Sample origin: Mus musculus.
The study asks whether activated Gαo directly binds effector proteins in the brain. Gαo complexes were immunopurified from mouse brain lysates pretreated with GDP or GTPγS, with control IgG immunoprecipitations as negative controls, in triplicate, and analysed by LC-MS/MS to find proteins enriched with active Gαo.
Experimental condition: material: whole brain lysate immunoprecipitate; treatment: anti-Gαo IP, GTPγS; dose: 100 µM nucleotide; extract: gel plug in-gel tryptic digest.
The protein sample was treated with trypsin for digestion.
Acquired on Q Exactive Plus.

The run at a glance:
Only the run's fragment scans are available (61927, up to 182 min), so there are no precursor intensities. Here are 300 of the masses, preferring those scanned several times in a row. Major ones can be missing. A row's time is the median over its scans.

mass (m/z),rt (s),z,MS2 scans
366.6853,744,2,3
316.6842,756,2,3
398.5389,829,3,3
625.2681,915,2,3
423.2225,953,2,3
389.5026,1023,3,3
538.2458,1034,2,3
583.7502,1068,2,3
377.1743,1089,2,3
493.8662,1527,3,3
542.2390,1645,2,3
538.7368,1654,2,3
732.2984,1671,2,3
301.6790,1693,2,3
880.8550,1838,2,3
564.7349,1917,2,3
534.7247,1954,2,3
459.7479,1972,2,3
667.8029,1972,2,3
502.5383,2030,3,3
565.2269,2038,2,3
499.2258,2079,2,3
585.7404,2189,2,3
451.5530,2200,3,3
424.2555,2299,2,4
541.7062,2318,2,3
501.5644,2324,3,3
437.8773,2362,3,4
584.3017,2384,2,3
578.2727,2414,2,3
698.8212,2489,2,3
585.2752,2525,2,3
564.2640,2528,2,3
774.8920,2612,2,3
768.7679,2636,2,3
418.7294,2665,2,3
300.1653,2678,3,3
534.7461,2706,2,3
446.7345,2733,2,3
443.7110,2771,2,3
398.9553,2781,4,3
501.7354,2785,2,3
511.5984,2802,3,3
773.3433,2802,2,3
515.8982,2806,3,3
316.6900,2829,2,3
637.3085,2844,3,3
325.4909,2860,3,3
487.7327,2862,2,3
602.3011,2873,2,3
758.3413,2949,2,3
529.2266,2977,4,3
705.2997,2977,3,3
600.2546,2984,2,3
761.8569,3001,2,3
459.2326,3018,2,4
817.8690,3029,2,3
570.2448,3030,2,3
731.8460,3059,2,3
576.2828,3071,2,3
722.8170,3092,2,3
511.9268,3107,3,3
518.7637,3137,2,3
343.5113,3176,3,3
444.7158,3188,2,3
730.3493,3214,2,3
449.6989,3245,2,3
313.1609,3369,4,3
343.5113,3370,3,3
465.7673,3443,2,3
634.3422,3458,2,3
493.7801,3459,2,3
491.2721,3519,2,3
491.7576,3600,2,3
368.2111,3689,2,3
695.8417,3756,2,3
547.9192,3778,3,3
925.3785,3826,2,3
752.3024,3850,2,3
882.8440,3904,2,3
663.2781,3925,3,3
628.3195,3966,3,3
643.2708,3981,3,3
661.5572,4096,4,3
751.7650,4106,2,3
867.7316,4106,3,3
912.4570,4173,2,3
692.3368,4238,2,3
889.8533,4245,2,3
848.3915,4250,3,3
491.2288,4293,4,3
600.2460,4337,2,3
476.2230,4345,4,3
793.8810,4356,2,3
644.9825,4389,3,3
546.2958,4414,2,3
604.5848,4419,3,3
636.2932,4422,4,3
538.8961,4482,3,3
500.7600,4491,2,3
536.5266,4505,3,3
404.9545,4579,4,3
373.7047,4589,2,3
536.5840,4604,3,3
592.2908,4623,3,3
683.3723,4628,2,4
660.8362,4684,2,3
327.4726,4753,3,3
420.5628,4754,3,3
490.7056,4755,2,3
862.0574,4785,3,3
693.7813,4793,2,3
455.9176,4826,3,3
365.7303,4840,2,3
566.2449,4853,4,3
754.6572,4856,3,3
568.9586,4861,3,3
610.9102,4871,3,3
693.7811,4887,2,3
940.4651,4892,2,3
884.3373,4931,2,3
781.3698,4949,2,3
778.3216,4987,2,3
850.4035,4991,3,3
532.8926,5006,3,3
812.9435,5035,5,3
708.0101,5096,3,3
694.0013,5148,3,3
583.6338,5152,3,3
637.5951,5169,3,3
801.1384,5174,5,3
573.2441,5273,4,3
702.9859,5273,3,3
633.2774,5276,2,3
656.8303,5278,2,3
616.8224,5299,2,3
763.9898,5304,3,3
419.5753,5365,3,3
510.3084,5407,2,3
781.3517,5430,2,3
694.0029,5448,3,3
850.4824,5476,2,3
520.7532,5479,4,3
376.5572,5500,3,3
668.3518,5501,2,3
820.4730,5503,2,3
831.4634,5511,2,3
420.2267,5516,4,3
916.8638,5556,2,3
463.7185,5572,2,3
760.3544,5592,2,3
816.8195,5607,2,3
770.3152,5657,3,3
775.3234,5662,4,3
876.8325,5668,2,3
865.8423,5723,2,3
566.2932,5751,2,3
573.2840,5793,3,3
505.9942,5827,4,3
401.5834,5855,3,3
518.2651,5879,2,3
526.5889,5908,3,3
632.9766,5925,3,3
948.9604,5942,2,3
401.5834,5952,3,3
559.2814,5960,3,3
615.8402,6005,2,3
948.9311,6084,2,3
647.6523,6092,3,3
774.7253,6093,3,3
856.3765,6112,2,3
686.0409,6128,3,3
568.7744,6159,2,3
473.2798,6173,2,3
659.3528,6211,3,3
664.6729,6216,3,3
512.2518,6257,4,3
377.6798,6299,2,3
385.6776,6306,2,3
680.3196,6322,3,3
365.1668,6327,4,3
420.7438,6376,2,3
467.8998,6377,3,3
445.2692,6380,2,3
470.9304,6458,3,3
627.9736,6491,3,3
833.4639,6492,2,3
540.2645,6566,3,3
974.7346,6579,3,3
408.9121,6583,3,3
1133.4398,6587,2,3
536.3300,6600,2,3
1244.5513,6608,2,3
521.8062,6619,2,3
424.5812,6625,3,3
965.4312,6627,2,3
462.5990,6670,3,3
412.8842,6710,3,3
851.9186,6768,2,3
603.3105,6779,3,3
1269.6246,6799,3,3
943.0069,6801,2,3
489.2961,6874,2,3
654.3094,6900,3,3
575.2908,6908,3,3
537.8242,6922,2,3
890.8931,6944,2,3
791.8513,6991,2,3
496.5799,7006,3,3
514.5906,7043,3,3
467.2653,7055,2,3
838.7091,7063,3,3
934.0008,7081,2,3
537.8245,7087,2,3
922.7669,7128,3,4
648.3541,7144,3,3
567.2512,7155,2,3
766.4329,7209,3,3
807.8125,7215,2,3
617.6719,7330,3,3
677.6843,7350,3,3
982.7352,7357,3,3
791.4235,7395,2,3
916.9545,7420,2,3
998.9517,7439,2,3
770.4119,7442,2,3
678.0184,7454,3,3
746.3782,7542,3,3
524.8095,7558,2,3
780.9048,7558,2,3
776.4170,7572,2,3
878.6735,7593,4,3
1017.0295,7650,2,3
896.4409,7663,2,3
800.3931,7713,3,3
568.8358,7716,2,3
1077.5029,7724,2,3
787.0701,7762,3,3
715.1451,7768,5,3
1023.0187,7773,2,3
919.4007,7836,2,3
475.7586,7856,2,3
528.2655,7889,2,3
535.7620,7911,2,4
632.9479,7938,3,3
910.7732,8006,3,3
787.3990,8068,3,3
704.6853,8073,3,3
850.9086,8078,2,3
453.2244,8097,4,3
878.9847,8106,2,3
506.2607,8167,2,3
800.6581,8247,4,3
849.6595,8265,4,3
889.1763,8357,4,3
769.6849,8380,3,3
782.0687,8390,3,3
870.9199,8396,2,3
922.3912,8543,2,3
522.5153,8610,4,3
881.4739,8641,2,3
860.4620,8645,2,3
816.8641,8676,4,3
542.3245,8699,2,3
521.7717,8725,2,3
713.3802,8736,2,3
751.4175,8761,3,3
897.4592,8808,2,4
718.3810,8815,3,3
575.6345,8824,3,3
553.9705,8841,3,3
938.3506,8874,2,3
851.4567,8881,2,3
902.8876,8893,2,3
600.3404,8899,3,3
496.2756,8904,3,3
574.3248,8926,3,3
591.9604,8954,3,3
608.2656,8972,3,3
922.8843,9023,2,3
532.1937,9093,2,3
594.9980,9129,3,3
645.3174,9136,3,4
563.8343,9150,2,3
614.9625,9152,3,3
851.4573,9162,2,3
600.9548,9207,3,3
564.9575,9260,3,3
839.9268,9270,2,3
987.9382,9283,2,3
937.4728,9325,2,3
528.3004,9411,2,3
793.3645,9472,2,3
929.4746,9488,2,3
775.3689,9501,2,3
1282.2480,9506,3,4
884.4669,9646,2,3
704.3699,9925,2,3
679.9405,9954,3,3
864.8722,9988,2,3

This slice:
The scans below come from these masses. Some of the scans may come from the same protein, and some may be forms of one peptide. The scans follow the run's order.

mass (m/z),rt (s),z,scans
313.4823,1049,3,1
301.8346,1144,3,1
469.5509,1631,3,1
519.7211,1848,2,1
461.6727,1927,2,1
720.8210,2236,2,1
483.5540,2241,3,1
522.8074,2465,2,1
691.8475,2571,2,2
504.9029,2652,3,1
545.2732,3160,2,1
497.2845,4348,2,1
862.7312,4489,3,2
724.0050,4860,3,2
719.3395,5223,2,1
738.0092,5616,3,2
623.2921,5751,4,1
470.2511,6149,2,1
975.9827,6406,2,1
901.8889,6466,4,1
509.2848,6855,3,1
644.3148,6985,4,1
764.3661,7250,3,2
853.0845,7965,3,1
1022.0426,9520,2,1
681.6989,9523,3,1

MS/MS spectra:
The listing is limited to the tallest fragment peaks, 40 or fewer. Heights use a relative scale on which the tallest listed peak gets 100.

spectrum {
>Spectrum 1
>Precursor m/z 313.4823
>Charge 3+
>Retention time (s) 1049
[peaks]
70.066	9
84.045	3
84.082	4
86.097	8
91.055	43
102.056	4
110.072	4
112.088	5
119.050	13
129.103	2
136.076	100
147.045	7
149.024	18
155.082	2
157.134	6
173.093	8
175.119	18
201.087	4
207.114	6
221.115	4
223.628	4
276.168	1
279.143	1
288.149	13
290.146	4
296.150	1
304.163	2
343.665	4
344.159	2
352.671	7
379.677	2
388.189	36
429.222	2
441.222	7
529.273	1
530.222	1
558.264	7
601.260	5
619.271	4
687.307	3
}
Assigned peaks: 175.119 is y1, 290.146 is y2, 223.628 is y3(2+), 288.149 is y4(2+), 352.671 is y5(2+), 388.189 is y6(2+), 429.222 is y3-NH3, 558.264 is y4-NH3, 279.143 is y4-H2O(2+), 687.307 is y5-NH3, 343.665 is y5-H2O(2+), 344.159 is y5-NH3(2+), 379.677 is y6-NH3(2+), 207.114 is a2, 173.093 is int AE-CO, 201.087 is int AE, 530.222 is int EERD, 84.045 is imm E-H2O, 102.056 is imm E, 112.088 is imm R-NH3, 136.076 is imm Y
Rank 1: YAEERDR
Reliability: confident
From: Myosin-10 (Myh10, Q61879) (or a close relative)

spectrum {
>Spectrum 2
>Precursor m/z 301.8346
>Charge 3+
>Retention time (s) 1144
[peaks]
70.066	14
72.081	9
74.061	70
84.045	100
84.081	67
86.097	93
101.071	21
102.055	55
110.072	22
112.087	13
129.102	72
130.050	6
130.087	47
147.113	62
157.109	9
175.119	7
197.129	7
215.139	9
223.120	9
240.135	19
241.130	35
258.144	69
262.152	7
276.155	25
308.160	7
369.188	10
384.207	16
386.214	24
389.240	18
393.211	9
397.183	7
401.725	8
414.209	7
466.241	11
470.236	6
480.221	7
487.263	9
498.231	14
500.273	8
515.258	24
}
Assigned peaks: 147.113 is y1, 74.061 is y1(2+), 276.155 is y2, 389.240 is y3, 401.725 is y6(2+), 386.214 is b3, 515.258 is b4, 129.102 is y1-H2O, 130.087 is y1-NH3, 258.144 is y2-H2O, 500.273 is y4-H2O, 393.211 is y6-NH3(2+), 241.130 is b2-NH3, 369.188 is b3-NH3, 498.231 is b4-NH3, 487.263 is a4, 414.209 is int RQE, 84.045 is imm E-H2O, 84.081 is imm K-NH3, 86.097 is imm L/I, 101.071 is imm Q, 102.055 is imm E, 112.087 is imm R-NH3
Rank 1: TRQELEK
Reliability: confident
From: Myosin-10 (Myh10, Q61879)

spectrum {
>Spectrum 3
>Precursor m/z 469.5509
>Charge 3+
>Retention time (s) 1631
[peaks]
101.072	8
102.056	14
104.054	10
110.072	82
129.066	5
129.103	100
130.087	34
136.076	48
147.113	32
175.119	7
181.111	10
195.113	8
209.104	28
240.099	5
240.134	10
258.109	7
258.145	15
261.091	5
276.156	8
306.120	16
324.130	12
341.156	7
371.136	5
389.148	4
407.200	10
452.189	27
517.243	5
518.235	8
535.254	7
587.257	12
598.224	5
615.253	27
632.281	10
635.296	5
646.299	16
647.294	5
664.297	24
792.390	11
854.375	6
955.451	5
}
Assigned peaks: 147.113 is y1, 276.156 is y2, 407.200 is y3, 535.254 is y4, 664.297 is y5, 792.390 is y6, 955.451 is y7, 635.296 is y10(2+), 209.104 is b2, 324.130 is b3, 452.189 is b4, 615.253 is b5, 129.103 is y1-H2O, 130.087 is y1-NH3, 258.145 is y2-H2O, 517.243 is y4-H2O, 518.235 is y4-NH3, 306.120 is b3-H2O, 598.224 is b5-NH3, 854.375 is b7-H2O, 181.111 is a2, 587.257 is a5, 240.099 is int EQ-H2O, 258.109 is int EQ, 261.091 is int ME, 371.136 is int EQM-H2O, 389.148 is int EQM, 101.072 is imm Q, 102.056 is imm E, 104.054 is imm M, 110.072 is imm H, 136.076 is imm Y
Rank 1: HADQYKEQMEK
Reliability: confident
From: Myosin-10 (Myh10, Q61879)

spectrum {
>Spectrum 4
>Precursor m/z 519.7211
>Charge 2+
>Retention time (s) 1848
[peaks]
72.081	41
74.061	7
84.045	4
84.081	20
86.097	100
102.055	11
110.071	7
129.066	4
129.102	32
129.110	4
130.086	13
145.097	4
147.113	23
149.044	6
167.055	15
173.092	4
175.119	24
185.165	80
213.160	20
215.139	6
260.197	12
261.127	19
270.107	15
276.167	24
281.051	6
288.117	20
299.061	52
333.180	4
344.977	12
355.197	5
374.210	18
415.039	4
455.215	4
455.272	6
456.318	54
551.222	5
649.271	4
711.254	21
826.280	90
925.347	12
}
Assigned peaks: 175.119 is y1, 551.222 is y4, 711.254 is y5, 826.280 is y6, 925.347 is y7, 213.160 is b2, 185.165 is a2, 72.081 is imm V, 84.045 is imm E-H2O, 86.097 is imm L/I, 102.055 is imm E
Rank 1: LVDC[+57.0215]C[+57.0215]SER
Reliability: confident
From: MAP kinase-activating death domain protein (Madd, Q80U28)

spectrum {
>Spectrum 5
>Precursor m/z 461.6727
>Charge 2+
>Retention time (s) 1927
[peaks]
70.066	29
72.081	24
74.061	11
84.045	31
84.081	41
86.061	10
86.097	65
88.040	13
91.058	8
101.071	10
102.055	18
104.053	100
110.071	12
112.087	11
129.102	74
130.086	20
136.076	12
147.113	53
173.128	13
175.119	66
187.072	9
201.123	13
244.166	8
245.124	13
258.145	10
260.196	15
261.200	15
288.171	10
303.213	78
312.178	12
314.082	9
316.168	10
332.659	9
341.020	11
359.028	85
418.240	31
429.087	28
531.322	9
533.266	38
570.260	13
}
Assigned peaks: 175.119 is y1, 303.213 is y2, 418.240 is y3, 533.266 is y4, 332.659 is y5(2+), 84.081 is imm K-NH3, 88.040 is imm D, 104.053 is imm M, 112.087 is imm R-NH3
Rank 1: C[+39.9949]DMDDKR
Reliability: leaning
From: Ras-related protein Rab-10 (Rab10, P61027), if the peptide is right

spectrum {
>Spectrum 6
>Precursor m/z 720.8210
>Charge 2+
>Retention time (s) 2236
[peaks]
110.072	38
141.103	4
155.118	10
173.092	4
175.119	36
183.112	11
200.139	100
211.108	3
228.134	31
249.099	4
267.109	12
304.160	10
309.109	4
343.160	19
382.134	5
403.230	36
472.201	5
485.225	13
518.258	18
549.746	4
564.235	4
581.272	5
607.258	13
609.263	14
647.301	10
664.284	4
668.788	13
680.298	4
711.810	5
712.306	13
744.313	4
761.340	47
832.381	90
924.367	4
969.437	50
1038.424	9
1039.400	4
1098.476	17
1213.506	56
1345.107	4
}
Assigned peaks: 175.119 is y1, 304.160 is y2, 403.230 is y3, 518.258 is y4, 647.301 is y5, 761.340 is y6, 832.381 is y7, 969.437 is y8, 485.225 is y8(2+), 1098.476 is y9, 549.746 is y9(2+), 1213.506 is y10, 607.258 is y10(2+), 228.134 is b2, 343.160 is b3, 472.201 is b4, 609.263 is b5, 680.298 is b6, 1038.424 is b9, 744.313 is y6-NH3, 211.108 is b2-NH3, 200.139 is a2, 581.272 is a5, 711.810 is prec-H2O(2+), 712.306 is prec-NH3(2+), 249.099 is int EH-H2O, 267.109 is int EH, 382.134 is int DEH, 110.072 is imm H
Rank 1: NIDEHANEDVER
Reliability: confident
From: Ras-related protein Rab-10 (Rab10, P61027)

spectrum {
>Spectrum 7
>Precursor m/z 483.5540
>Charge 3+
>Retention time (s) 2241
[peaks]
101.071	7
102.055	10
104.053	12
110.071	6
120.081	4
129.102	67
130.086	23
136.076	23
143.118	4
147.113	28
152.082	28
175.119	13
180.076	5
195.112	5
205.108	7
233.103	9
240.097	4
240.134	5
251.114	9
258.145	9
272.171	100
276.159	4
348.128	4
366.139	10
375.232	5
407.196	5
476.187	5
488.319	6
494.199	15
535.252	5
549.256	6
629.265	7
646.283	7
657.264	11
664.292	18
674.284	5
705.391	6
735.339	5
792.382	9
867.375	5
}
Against scan 3, the neutral mass is about 42.01 Da heavier. Recurring here: that scan's y1, y2, y3, y4, y5 and y6. Shifted by that mass: scan 3's b2 to 251.114, b3 to 366.139, b4 to 494.199, b5 to 657.264.
Assigned peaks: 147.113 is y1, 276.159 is y2, 407.196 is y3, 535.252 is y4, 664.292 is y5, 792.382 is y6, 180.076 is b1, 251.114 is b2, 366.139 is b3, 494.199 is b4, 657.264 is b5, 129.102 is y1-H2O, 130.086 is y1-NH3, 258.145 is y2-H2O, 646.283 is y5-H2O, 233.103 is b2-H2O, 348.128 is b3-H2O, 476.187 is b4-H2O, 152.082 is a1, 629.265 is a5, 101.071 is imm Q, 102.055 is imm E, 104.053 is imm M, 110.071 is imm H, 136.076 is imm Y
Rank 1: [+42.0106]-HADQYKEQMEK
Reliability: fairly confident
From: Myosin-10 (Myh10, Q61879)

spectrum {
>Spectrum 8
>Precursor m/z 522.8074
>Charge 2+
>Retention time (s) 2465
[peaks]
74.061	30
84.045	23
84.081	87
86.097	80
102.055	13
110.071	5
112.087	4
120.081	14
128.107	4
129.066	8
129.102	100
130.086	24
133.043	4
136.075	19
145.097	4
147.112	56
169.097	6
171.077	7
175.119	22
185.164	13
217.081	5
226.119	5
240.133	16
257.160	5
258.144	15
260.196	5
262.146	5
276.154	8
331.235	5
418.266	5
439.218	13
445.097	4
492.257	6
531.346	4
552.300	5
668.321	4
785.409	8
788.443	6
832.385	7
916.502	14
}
Assigned peaks: 147.112 is y1, 260.196 is y2, 331.235 is y3, 418.266 is y4, 531.346 is y5, 788.443 is y7, 916.502 is y8, 257.160 is b2, 785.409 is b7, 129.102 is y1-H2O, 130.086 is y1-NH3, 240.133 is b2-NH3, 84.045 is imm Q-NH3, 84.081 is imm K-NH3, 86.097 is imm L/I
Rank 1: KQQQ[+0.9840]LSALK
Reliability: tentative
Could also be: KQQ[+0.9840]QLSALK (tentative); KQ[+0.9840]QQLSALK (doubtful)
From: Myosin-10 (Myh10, Q61879)

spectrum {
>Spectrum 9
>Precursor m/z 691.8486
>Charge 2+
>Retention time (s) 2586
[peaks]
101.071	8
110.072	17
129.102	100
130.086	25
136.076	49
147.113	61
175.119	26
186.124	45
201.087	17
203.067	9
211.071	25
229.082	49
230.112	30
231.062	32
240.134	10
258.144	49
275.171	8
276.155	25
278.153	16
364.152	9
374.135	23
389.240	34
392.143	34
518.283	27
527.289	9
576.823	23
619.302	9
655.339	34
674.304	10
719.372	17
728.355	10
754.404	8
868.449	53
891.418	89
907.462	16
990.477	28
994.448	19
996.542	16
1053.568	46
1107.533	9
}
Assigned peaks: 147.113 is y1, 276.155 is y2, 389.240 is y3, 518.283 is y4, 655.339 is y5, 754.404 is y6, 868.449 is y7, 996.542 is y8, 1053.568 is y9, 527.289 is y9(2+), 576.823 is y10(2+), 231.062 is b2, 728.355 is b7, 994.448 is b9, 1107.533 is b10, 129.102 is y1-H2O, 130.086 is y1-NH3, 258.144 is y2-H2O, 203.067 is a2, 186.124 is int GK, 110.072 is imm H
Rank 1: DDVGKNVHELEK
Reliability: confident
From: Myosin-10 (Myh10, Q61879) (or a close relative)

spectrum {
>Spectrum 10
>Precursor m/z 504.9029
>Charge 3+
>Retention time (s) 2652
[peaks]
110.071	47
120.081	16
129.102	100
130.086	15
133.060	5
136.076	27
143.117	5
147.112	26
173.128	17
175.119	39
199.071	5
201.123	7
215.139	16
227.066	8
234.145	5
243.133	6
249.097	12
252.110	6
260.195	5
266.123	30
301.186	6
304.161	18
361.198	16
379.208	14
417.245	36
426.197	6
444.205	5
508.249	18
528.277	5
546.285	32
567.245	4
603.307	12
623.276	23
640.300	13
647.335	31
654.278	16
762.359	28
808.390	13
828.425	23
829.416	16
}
Assigned peaks: 175.119 is y1, 304.161 is y2, 417.245 is y3, 546.285 is y4, 647.335 is y5, 762.359 is y6, 266.123 is b2, 379.208 is b3, 508.249 is b4, 623.276 is b5, 528.277 is y4-H2O, 249.097 is b2-NH3, 361.198 is b3-H2O, 215.139 is int LE-CO, 243.133 is int LE, 110.071 is imm H
Rank 1: HQLEDQDTEIER
Reliability: confident
From: Ras-specific guanine nucleotide-releasing factor 2 (Rasgrf2, P70392)

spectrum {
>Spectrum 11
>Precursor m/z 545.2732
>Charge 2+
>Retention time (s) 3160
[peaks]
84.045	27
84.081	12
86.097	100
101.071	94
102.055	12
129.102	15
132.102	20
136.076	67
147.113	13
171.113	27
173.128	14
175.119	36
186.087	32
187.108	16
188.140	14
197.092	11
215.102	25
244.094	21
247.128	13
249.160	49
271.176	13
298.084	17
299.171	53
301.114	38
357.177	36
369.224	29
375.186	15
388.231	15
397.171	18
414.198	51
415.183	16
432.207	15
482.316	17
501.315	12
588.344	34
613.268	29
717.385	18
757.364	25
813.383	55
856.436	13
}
Assigned peaks: 175.119 is y1, 613.268 is y5, 813.383 is y7, 249.160 is a2, 84.045 is imm E-H2O, 86.097 is imm L/I, 102.055 is imm E, 136.076 is imm Y
Rank 1: YLSLGEHDR
Reliability: fairly confident
From: MAP kinase-activating death domain protein (Madd, Q80U28)

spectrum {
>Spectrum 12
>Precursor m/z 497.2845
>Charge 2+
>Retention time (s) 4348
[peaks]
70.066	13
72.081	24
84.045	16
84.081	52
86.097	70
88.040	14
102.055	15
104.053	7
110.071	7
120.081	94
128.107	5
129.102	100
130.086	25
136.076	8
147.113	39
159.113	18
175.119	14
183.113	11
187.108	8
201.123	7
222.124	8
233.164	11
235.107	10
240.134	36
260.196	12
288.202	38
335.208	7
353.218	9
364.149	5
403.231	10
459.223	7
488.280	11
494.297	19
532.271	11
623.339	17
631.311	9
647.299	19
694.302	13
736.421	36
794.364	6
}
Assigned peaks: 147.113 is y1, 260.196 is y2, 494.297 is y4, 623.339 is y5, 736.421 is y6, 129.102 is y1-H2O, 130.086 is y1-NH3, 240.134 is b2-H2O, 353.218 is b3-H2O, 102.055 is a1, 488.280 is prec-H2O(2+), 235.107 is int SF, 364.149 is int ESF, 84.045 is imm E-H2O, 84.081 is imm K-NH3, 86.097 is imm L/I, 120.081 is imm F
Rank 1: EKLESFIK
Reliability: confident
From: Protein-L-isoaspartate O-methyltransferase domain-containing protein 1 (Pcmtd1, P59913)

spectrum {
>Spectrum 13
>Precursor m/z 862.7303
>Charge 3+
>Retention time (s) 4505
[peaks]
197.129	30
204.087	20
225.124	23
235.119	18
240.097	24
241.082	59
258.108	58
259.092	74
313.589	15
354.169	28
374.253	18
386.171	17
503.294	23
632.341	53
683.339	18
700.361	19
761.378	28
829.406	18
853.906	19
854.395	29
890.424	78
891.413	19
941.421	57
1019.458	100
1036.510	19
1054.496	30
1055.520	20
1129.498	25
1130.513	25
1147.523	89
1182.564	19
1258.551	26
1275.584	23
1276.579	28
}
Assigned peaks: 374.253 is y3, 503.294 is y4, 632.341 is y5, 761.378 is y6, 890.424 is y7, 1019.458 is y8, 1147.523 is y9, 1275.584 is y10, 225.124 is b2, 354.169 is b3, 854.395 is b7, 941.421 is b8, 1054.496 is b9, 1182.564 is b10, 1129.498 is y9-H2O, 1258.551 is y10-NH3, 1036.510 is b9-H2O, 197.129 is a2, 240.097 is int QE-H2O, 241.082 is int EE-H2O, 258.108 is int QE, 259.092 is int EE, 386.171 is int QEQ, 1276.579 is y10 M+1
Rank 1: [-17.0265]-QLEEEKNSLQEQQEEEEEARK
Reliability: confident
From: Myosin-10 (Myh10, Q61879)

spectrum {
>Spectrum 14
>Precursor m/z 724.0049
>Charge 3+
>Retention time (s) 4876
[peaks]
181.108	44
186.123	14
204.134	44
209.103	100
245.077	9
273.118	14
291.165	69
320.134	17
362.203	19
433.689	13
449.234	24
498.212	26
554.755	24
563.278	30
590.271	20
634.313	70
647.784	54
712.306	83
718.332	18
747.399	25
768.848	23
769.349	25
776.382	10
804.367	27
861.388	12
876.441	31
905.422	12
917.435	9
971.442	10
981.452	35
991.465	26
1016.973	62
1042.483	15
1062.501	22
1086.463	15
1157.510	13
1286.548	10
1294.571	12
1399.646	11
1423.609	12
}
Assigned peaks: 204.134 is y2, 291.165 is y3, 362.203 is y4, 449.234 is y5, 563.278 is y6, 634.313 is y7, 747.399 is y8, 876.441 is y9, 991.465 is y10, 1062.501 is y11, 981.452 is y18(2+), 1016.973 is y19(2+), 209.103 is b2, 433.689 is b7(2+), 498.212 is b8(2+), 554.755 is b9(2+), 590.271 is b10(2+), 1294.571 is b11, 647.784 is b11(2+), 1423.609 is b12, 712.306 is b12(2+), 768.848 is b13(2+), 804.367 is b14(2+), 861.388 is b15(2+), 186.123 is y2-H2O, 320.134 is b3-H2O, 181.108 is a2, 718.332 is prec-NH3(3+), 245.077 is int DE, 273.118 is int ANS, 769.349 is b13(2+) M+1
Rank 1: HAEQERDELADEIANSASGK
Reliability: confident
From: Myosin-10 (Myh10, Q61879)

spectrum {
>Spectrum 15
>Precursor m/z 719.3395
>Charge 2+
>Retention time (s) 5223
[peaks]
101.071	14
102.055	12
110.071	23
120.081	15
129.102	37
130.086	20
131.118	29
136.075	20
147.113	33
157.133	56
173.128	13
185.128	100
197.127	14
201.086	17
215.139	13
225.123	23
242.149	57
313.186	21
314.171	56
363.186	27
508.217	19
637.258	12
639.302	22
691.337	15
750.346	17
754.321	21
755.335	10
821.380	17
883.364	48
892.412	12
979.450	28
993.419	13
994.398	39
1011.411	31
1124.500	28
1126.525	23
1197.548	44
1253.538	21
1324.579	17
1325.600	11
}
Assigned peaks: 147.113 is y1, 363.186 is y3, 639.302 is y5, 754.321 is y6, 883.364 is y7, 1011.411 is y8, 1124.500 is y9, 1253.538 is y10, 1324.579 is y11, 185.128 is b2, 314.171 is b3, 129.102 is y1-H2O, 130.086 is y1-NH3, 993.419 is y8-H2O, 994.398 is y8-NH3, 157.133 is a2, 201.086 is int AE, 242.149 is int LQ, 101.071 is imm Q, 102.055 is imm E, 120.081 is imm F
Rank 1: IAELQEDFESEK
Reliability: confident
From: Myosin-10 (Myh10, Q61879)

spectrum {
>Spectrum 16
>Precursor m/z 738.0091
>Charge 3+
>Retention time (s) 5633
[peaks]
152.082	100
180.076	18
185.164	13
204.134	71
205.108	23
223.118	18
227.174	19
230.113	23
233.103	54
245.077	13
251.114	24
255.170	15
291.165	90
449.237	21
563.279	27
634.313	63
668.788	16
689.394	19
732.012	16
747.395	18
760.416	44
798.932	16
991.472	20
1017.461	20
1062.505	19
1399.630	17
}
Relative to scan 14, this peptide measures about 42.01 Da heavier. Recurring here: scan 14's y2, y3, y5, y6, y7, y8, y10 and y11. Shifted by that mass, divided by the ion's charge: that scan's b2 to 251.114, b11(2+) to 668.788.
Assigned peaks: 204.134 is y2, 291.165 is y3, 449.237 is y5, 563.279 is y6, 634.313 is y7, 747.395 is y8, 991.472 is y10, 1062.505 is y11, 180.076 is b1, 251.114 is b2, 668.788 is b11(2+), 233.103 is b2-H2O, 152.082 is a1, 223.118 is a2, 732.012 is prec-H2O(3+), 245.077 is int DE
Rank 1: [+42.0106]-HAEQERDELADEIANSASGK
Reliability: fairly confident
From: Myosin-10 (Myh10, Q61879)

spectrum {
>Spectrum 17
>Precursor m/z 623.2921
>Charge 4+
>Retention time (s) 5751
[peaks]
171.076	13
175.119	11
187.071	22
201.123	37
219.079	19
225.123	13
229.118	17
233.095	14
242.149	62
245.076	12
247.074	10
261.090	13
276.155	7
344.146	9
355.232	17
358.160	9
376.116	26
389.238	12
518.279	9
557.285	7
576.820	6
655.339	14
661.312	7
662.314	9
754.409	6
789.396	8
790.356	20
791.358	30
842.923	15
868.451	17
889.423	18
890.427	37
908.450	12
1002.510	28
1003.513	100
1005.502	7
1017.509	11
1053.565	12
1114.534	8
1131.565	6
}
Against scan 9, the neutral mass is about 1107.46 Da heavier. Shared peaks include that scan's y2, y3, y4, y5, y6, y7, y9 and y10(2+).
Assigned peaks: 276.155 is y2, 389.238 is y3, 518.279 is y4, 655.339 is y5, 754.409 is y6, 868.451 is y7, 1053.565 is y9, 576.820 is y10(2+), 842.923 is y15(2+), 908.450 is y16(2+), 187.071 is b2
Rank 1: ADMEDLMSSKDDVGKNVHELEK
Reliability: confident
From: Myosin-10 (Myh10, Q61879)
Likely co-fragmented peptide: IQLVEEELDR (2+), giving 175.119 is y1, 242.149 is b2, 355.232 is b3, 661.312 is y5, 790.356 is y6, 889.423 is y7, 1002.510 is y8

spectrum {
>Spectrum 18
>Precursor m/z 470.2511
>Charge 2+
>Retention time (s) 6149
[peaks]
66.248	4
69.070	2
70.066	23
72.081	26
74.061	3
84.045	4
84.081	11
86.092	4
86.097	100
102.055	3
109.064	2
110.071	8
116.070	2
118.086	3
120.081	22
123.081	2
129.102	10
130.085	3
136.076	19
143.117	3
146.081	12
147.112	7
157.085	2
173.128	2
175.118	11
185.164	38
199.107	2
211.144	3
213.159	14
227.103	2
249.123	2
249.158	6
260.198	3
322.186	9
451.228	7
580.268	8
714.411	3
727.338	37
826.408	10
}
Assigned peaks: 175.118 is y1, 322.186 is y2, 451.228 is y3, 580.268 is y4, 727.338 is y5, 826.408 is y6, 213.159 is b2, 185.164 is a2, 72.081 is imm V, 84.045 is imm E-H2O, 86.097 is imm L/I, 102.055 is imm E, 120.081 is imm F
Rank 1: IVFQ[+0.9840]EFR
Reliability: confident
From: Myosin-10 (Myh10, Q61879) (or a close relative)

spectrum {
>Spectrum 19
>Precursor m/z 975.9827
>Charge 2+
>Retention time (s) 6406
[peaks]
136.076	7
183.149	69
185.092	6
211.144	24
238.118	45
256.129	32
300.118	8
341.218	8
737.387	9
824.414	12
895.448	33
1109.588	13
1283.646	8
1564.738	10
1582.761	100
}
Assigned peaks: 737.387 is y7, 824.414 is y8, 895.448 is y9, 1109.588 is y11, 1283.646 is y13, 1582.761 is y16, 256.129 is b3, 1564.738 is y16-H2O, 238.118 is b3-H2O, 183.149 is int PI-CO, 211.144 is int PI, 300.118 is int PDS
Rank 1: GTPIPDSSSTLASGEFTGVK
Reliability: fairly confident
From: Epidermal growth factor receptor substrate 15-like 1 (Eps15l1, Q60902)

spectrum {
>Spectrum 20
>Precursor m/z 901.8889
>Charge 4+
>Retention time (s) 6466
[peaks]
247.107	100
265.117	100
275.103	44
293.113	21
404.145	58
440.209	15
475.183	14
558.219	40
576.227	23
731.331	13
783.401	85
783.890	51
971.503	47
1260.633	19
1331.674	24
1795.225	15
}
Assigned peaks: none
Rank 1: unknown

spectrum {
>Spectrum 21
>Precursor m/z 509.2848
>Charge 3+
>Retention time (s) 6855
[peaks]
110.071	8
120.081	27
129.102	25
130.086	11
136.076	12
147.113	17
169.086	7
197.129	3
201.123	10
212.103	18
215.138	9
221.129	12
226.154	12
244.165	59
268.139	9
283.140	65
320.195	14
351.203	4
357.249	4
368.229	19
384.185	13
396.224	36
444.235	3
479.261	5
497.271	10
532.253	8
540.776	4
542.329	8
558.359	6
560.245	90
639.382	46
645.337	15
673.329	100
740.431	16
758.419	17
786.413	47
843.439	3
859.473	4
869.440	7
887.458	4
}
Assigned peaks: 147.113 is y1, 244.165 is y2, 357.249 is y3, 542.329 is y5, 639.382 is y6, 320.195 is y6(2+), 740.431 is y7, 268.139 is b2, 560.245 is b4, 673.329 is b5, 786.413 is b6, 887.458 is b7, 444.235 is b7(2+), 129.102 is y1-H2O, 130.086 is y1-NH3, 226.154 is y2-H2O, 540.776 is b9-H2O(2+), 532.253 is a4, 645.337 is a5, 758.419 is a6, 197.129 is int LT-H2O, 212.103 is int PN, 215.138 is int LT, 283.140 is int PNA, 384.185 is int TPNA, 396.224 is int PNAI, 136.076 is imm Y
Rank 1: [-17.0265]-QRYEILTPNAIPK
Reliability: confident
From: Myosin-10 (Myh10, Q61879) (or a close relative)

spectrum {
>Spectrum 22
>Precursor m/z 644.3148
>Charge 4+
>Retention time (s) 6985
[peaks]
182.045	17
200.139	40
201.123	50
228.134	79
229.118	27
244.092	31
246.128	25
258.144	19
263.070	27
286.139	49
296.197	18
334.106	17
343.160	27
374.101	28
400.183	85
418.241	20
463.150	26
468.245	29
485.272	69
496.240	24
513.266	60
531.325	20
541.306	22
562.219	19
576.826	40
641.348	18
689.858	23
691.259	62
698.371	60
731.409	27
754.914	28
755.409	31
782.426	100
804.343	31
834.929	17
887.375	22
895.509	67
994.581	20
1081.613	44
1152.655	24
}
Assigned peaks: none
Rank 1: not identified

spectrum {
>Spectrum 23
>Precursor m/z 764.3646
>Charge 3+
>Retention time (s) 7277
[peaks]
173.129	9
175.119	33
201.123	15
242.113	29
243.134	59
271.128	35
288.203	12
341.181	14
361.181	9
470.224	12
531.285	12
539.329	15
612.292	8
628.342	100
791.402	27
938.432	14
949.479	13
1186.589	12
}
Assigned peaks: 175.119 is y1, 288.203 is y2, 243.134 is b2
Rank 1: LEELSRVM[+15.9949]HDEVSDTEN[+0.9840]IR at M+2
Reliability: tentative
Could also be: LEELSRVM[+15.9949]HDEVSDTENIR at M+3 (doubtful)
From: Ras-specific guanine nucleotide-releasing factor 2 (Rasgrf2, P70392), if the peptide is right

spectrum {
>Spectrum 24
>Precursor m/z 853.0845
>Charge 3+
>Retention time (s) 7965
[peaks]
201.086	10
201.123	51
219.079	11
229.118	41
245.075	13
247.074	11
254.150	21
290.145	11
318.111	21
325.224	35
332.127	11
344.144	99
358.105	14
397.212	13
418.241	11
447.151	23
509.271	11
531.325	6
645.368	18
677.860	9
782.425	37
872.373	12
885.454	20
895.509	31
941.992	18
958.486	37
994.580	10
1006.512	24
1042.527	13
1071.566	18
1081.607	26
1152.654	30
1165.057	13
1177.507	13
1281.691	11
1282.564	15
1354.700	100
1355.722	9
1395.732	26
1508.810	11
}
Assigned peaks: 290.145 is y2, 418.241 is y3, 531.325 is y4, 645.368 is y5, 782.425 is y6, 895.509 is y7, 994.580 is y8, 1081.607 is y9, 1152.654 is y10, 1281.691 is y11, 1395.732 is y12, 1508.810 is y13, 885.454 is y15(2+), 941.992 is y16(2+), 1006.512 is y17(2+), 1165.057 is y20(2+), 229.118 is b2, 344.144 is b3, 201.123 is a2, 201.086 is int AE, 219.079 is int DM-CO, 245.075 is int ED, 247.074 is int DM, 318.111 is int DMA, 332.127 is int MAE, 447.151 is int EDMA
Rank 1: VEDMAELTC[+57.0215]LNEASVLHNLKDR
Reliability: confident
From: Myosin-10 (Myh10, Q61879)

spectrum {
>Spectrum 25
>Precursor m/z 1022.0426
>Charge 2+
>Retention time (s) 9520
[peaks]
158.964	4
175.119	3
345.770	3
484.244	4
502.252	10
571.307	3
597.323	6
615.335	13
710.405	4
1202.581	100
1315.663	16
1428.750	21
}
Assigned peaks: 175.119 is y1, 1202.581 is y11, 1315.663 is y12, 1428.750 is y13, 502.252 is b5, 615.335 is b6, 484.244 is b5-H2O, 597.323 is b6-H2O, 710.405 is b7-H2O
Rank 1: ATSELILLPVTGLEC[+57.0215]VGDR
Reliability: fairly confident
From: tRNA (34-2'-O)-methyltransferase regulator WDR6 (Wdr6, Q99ME2)

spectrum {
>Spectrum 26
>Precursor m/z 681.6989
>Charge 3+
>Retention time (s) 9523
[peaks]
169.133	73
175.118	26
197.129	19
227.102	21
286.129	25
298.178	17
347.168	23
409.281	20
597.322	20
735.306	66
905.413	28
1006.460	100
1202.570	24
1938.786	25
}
Assigned peaks: 175.118 is y1, 347.168 is y3, 735.306 is y6, 905.413 is y8, 1006.460 is y9, 1202.570 is y11, 597.322 is b6-H2O, 169.133 is int PV-CO, 197.129 is int PV
Rank 1: ATSELILLPVTGLEC[+57.0215]VGDR
Reliability: fairly confident
From: tRNA (34-2'-O)-methyltransferase regulator WDR6 (Wdr6, Q99ME2)

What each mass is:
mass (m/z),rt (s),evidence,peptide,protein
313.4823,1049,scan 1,YAEERDR,Myh10 (or a close relative)
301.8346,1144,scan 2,TRQELEK,Myh10
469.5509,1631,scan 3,HADQYKEQMEK,Myh10
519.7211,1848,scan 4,LVDC[+57.0215]C[+57.0215]SER,Madd
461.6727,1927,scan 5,C[+39.9949]DMDDKR (uncertain),"Rab10, if the peptide is right"
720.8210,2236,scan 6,NIDEHANEDVER,Rab10
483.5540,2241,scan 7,[+42.0106]-HADQYKEQMEK,Myh10
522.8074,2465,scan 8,KQQQ[+0.9840]LSALK (site uncertain),Myh10
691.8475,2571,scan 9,DDVGKNVHELEK,Myh10 (or a close relative)
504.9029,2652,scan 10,HQLEDQDTEIER,Rasgrf2
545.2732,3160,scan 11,YLSLGEHDR,Madd
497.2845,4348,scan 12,EKLESFIK,Pcmtd1
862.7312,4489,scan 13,[-17.0265]-QLEEEKNSLQEQQEEEEEARK,Myh10
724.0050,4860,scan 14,HAEQERDELADEIANSASGK,Myh10
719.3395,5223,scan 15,IAELQEDFESEK,Myh10
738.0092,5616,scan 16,[+42.0106]-HAEQERDELADEIANSASGK,Myh10
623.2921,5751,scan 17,ADMEDLMSSKDDVGKNVHELEK,Myh10
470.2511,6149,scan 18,IVFQ[+0.9840]EFR,Myh10 (or a close relative)
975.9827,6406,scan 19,GTPIPDSSSTLASGEFTGVK,Eps15l1
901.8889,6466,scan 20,unlabelled,-
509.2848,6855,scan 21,[-17.0265]-QRYEILTPNAIPK,Myh10 (or a close relative)
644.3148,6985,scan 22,unlabelled,-
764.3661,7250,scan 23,LEELSRVM[+15.9949]HDEVSDTEN[+0.9840]IR at M+2 (only a guess),"Rasgrf2, if the peptide is right"
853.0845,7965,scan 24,VEDMAELTC[+57.0215]LNEASVLHNLKDR,Myh10
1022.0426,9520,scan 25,ATSELILLPVTGLEC[+57.0215]VGDR,Wdr6
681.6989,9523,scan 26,ATSELILLPVTGLEC[+57.0215]VGDR,Wdr6

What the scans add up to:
- Scans 1, 2, 3, 7, 8, 9, 13, 14, 15, 16, 17, 18, 21 and 24: 12 peptides of Myosin-10 (Myh10, Q61879). These scans cover residues 87-108, 719-738, 809-817, 1049-1055, 1120-1131, 1340-1360, 1467-1473, 1511-1532, 1705-1724 and 1864-1874 of its 1976 residues. 4 of the peptides could also come from a close relative.
- Scans 4 and 11: 2 peptides of MAP kinase-activating death domain protein (Madd, Q80U28). These scans cover residues 198-205 and 1348-1356 of its 1577 residues.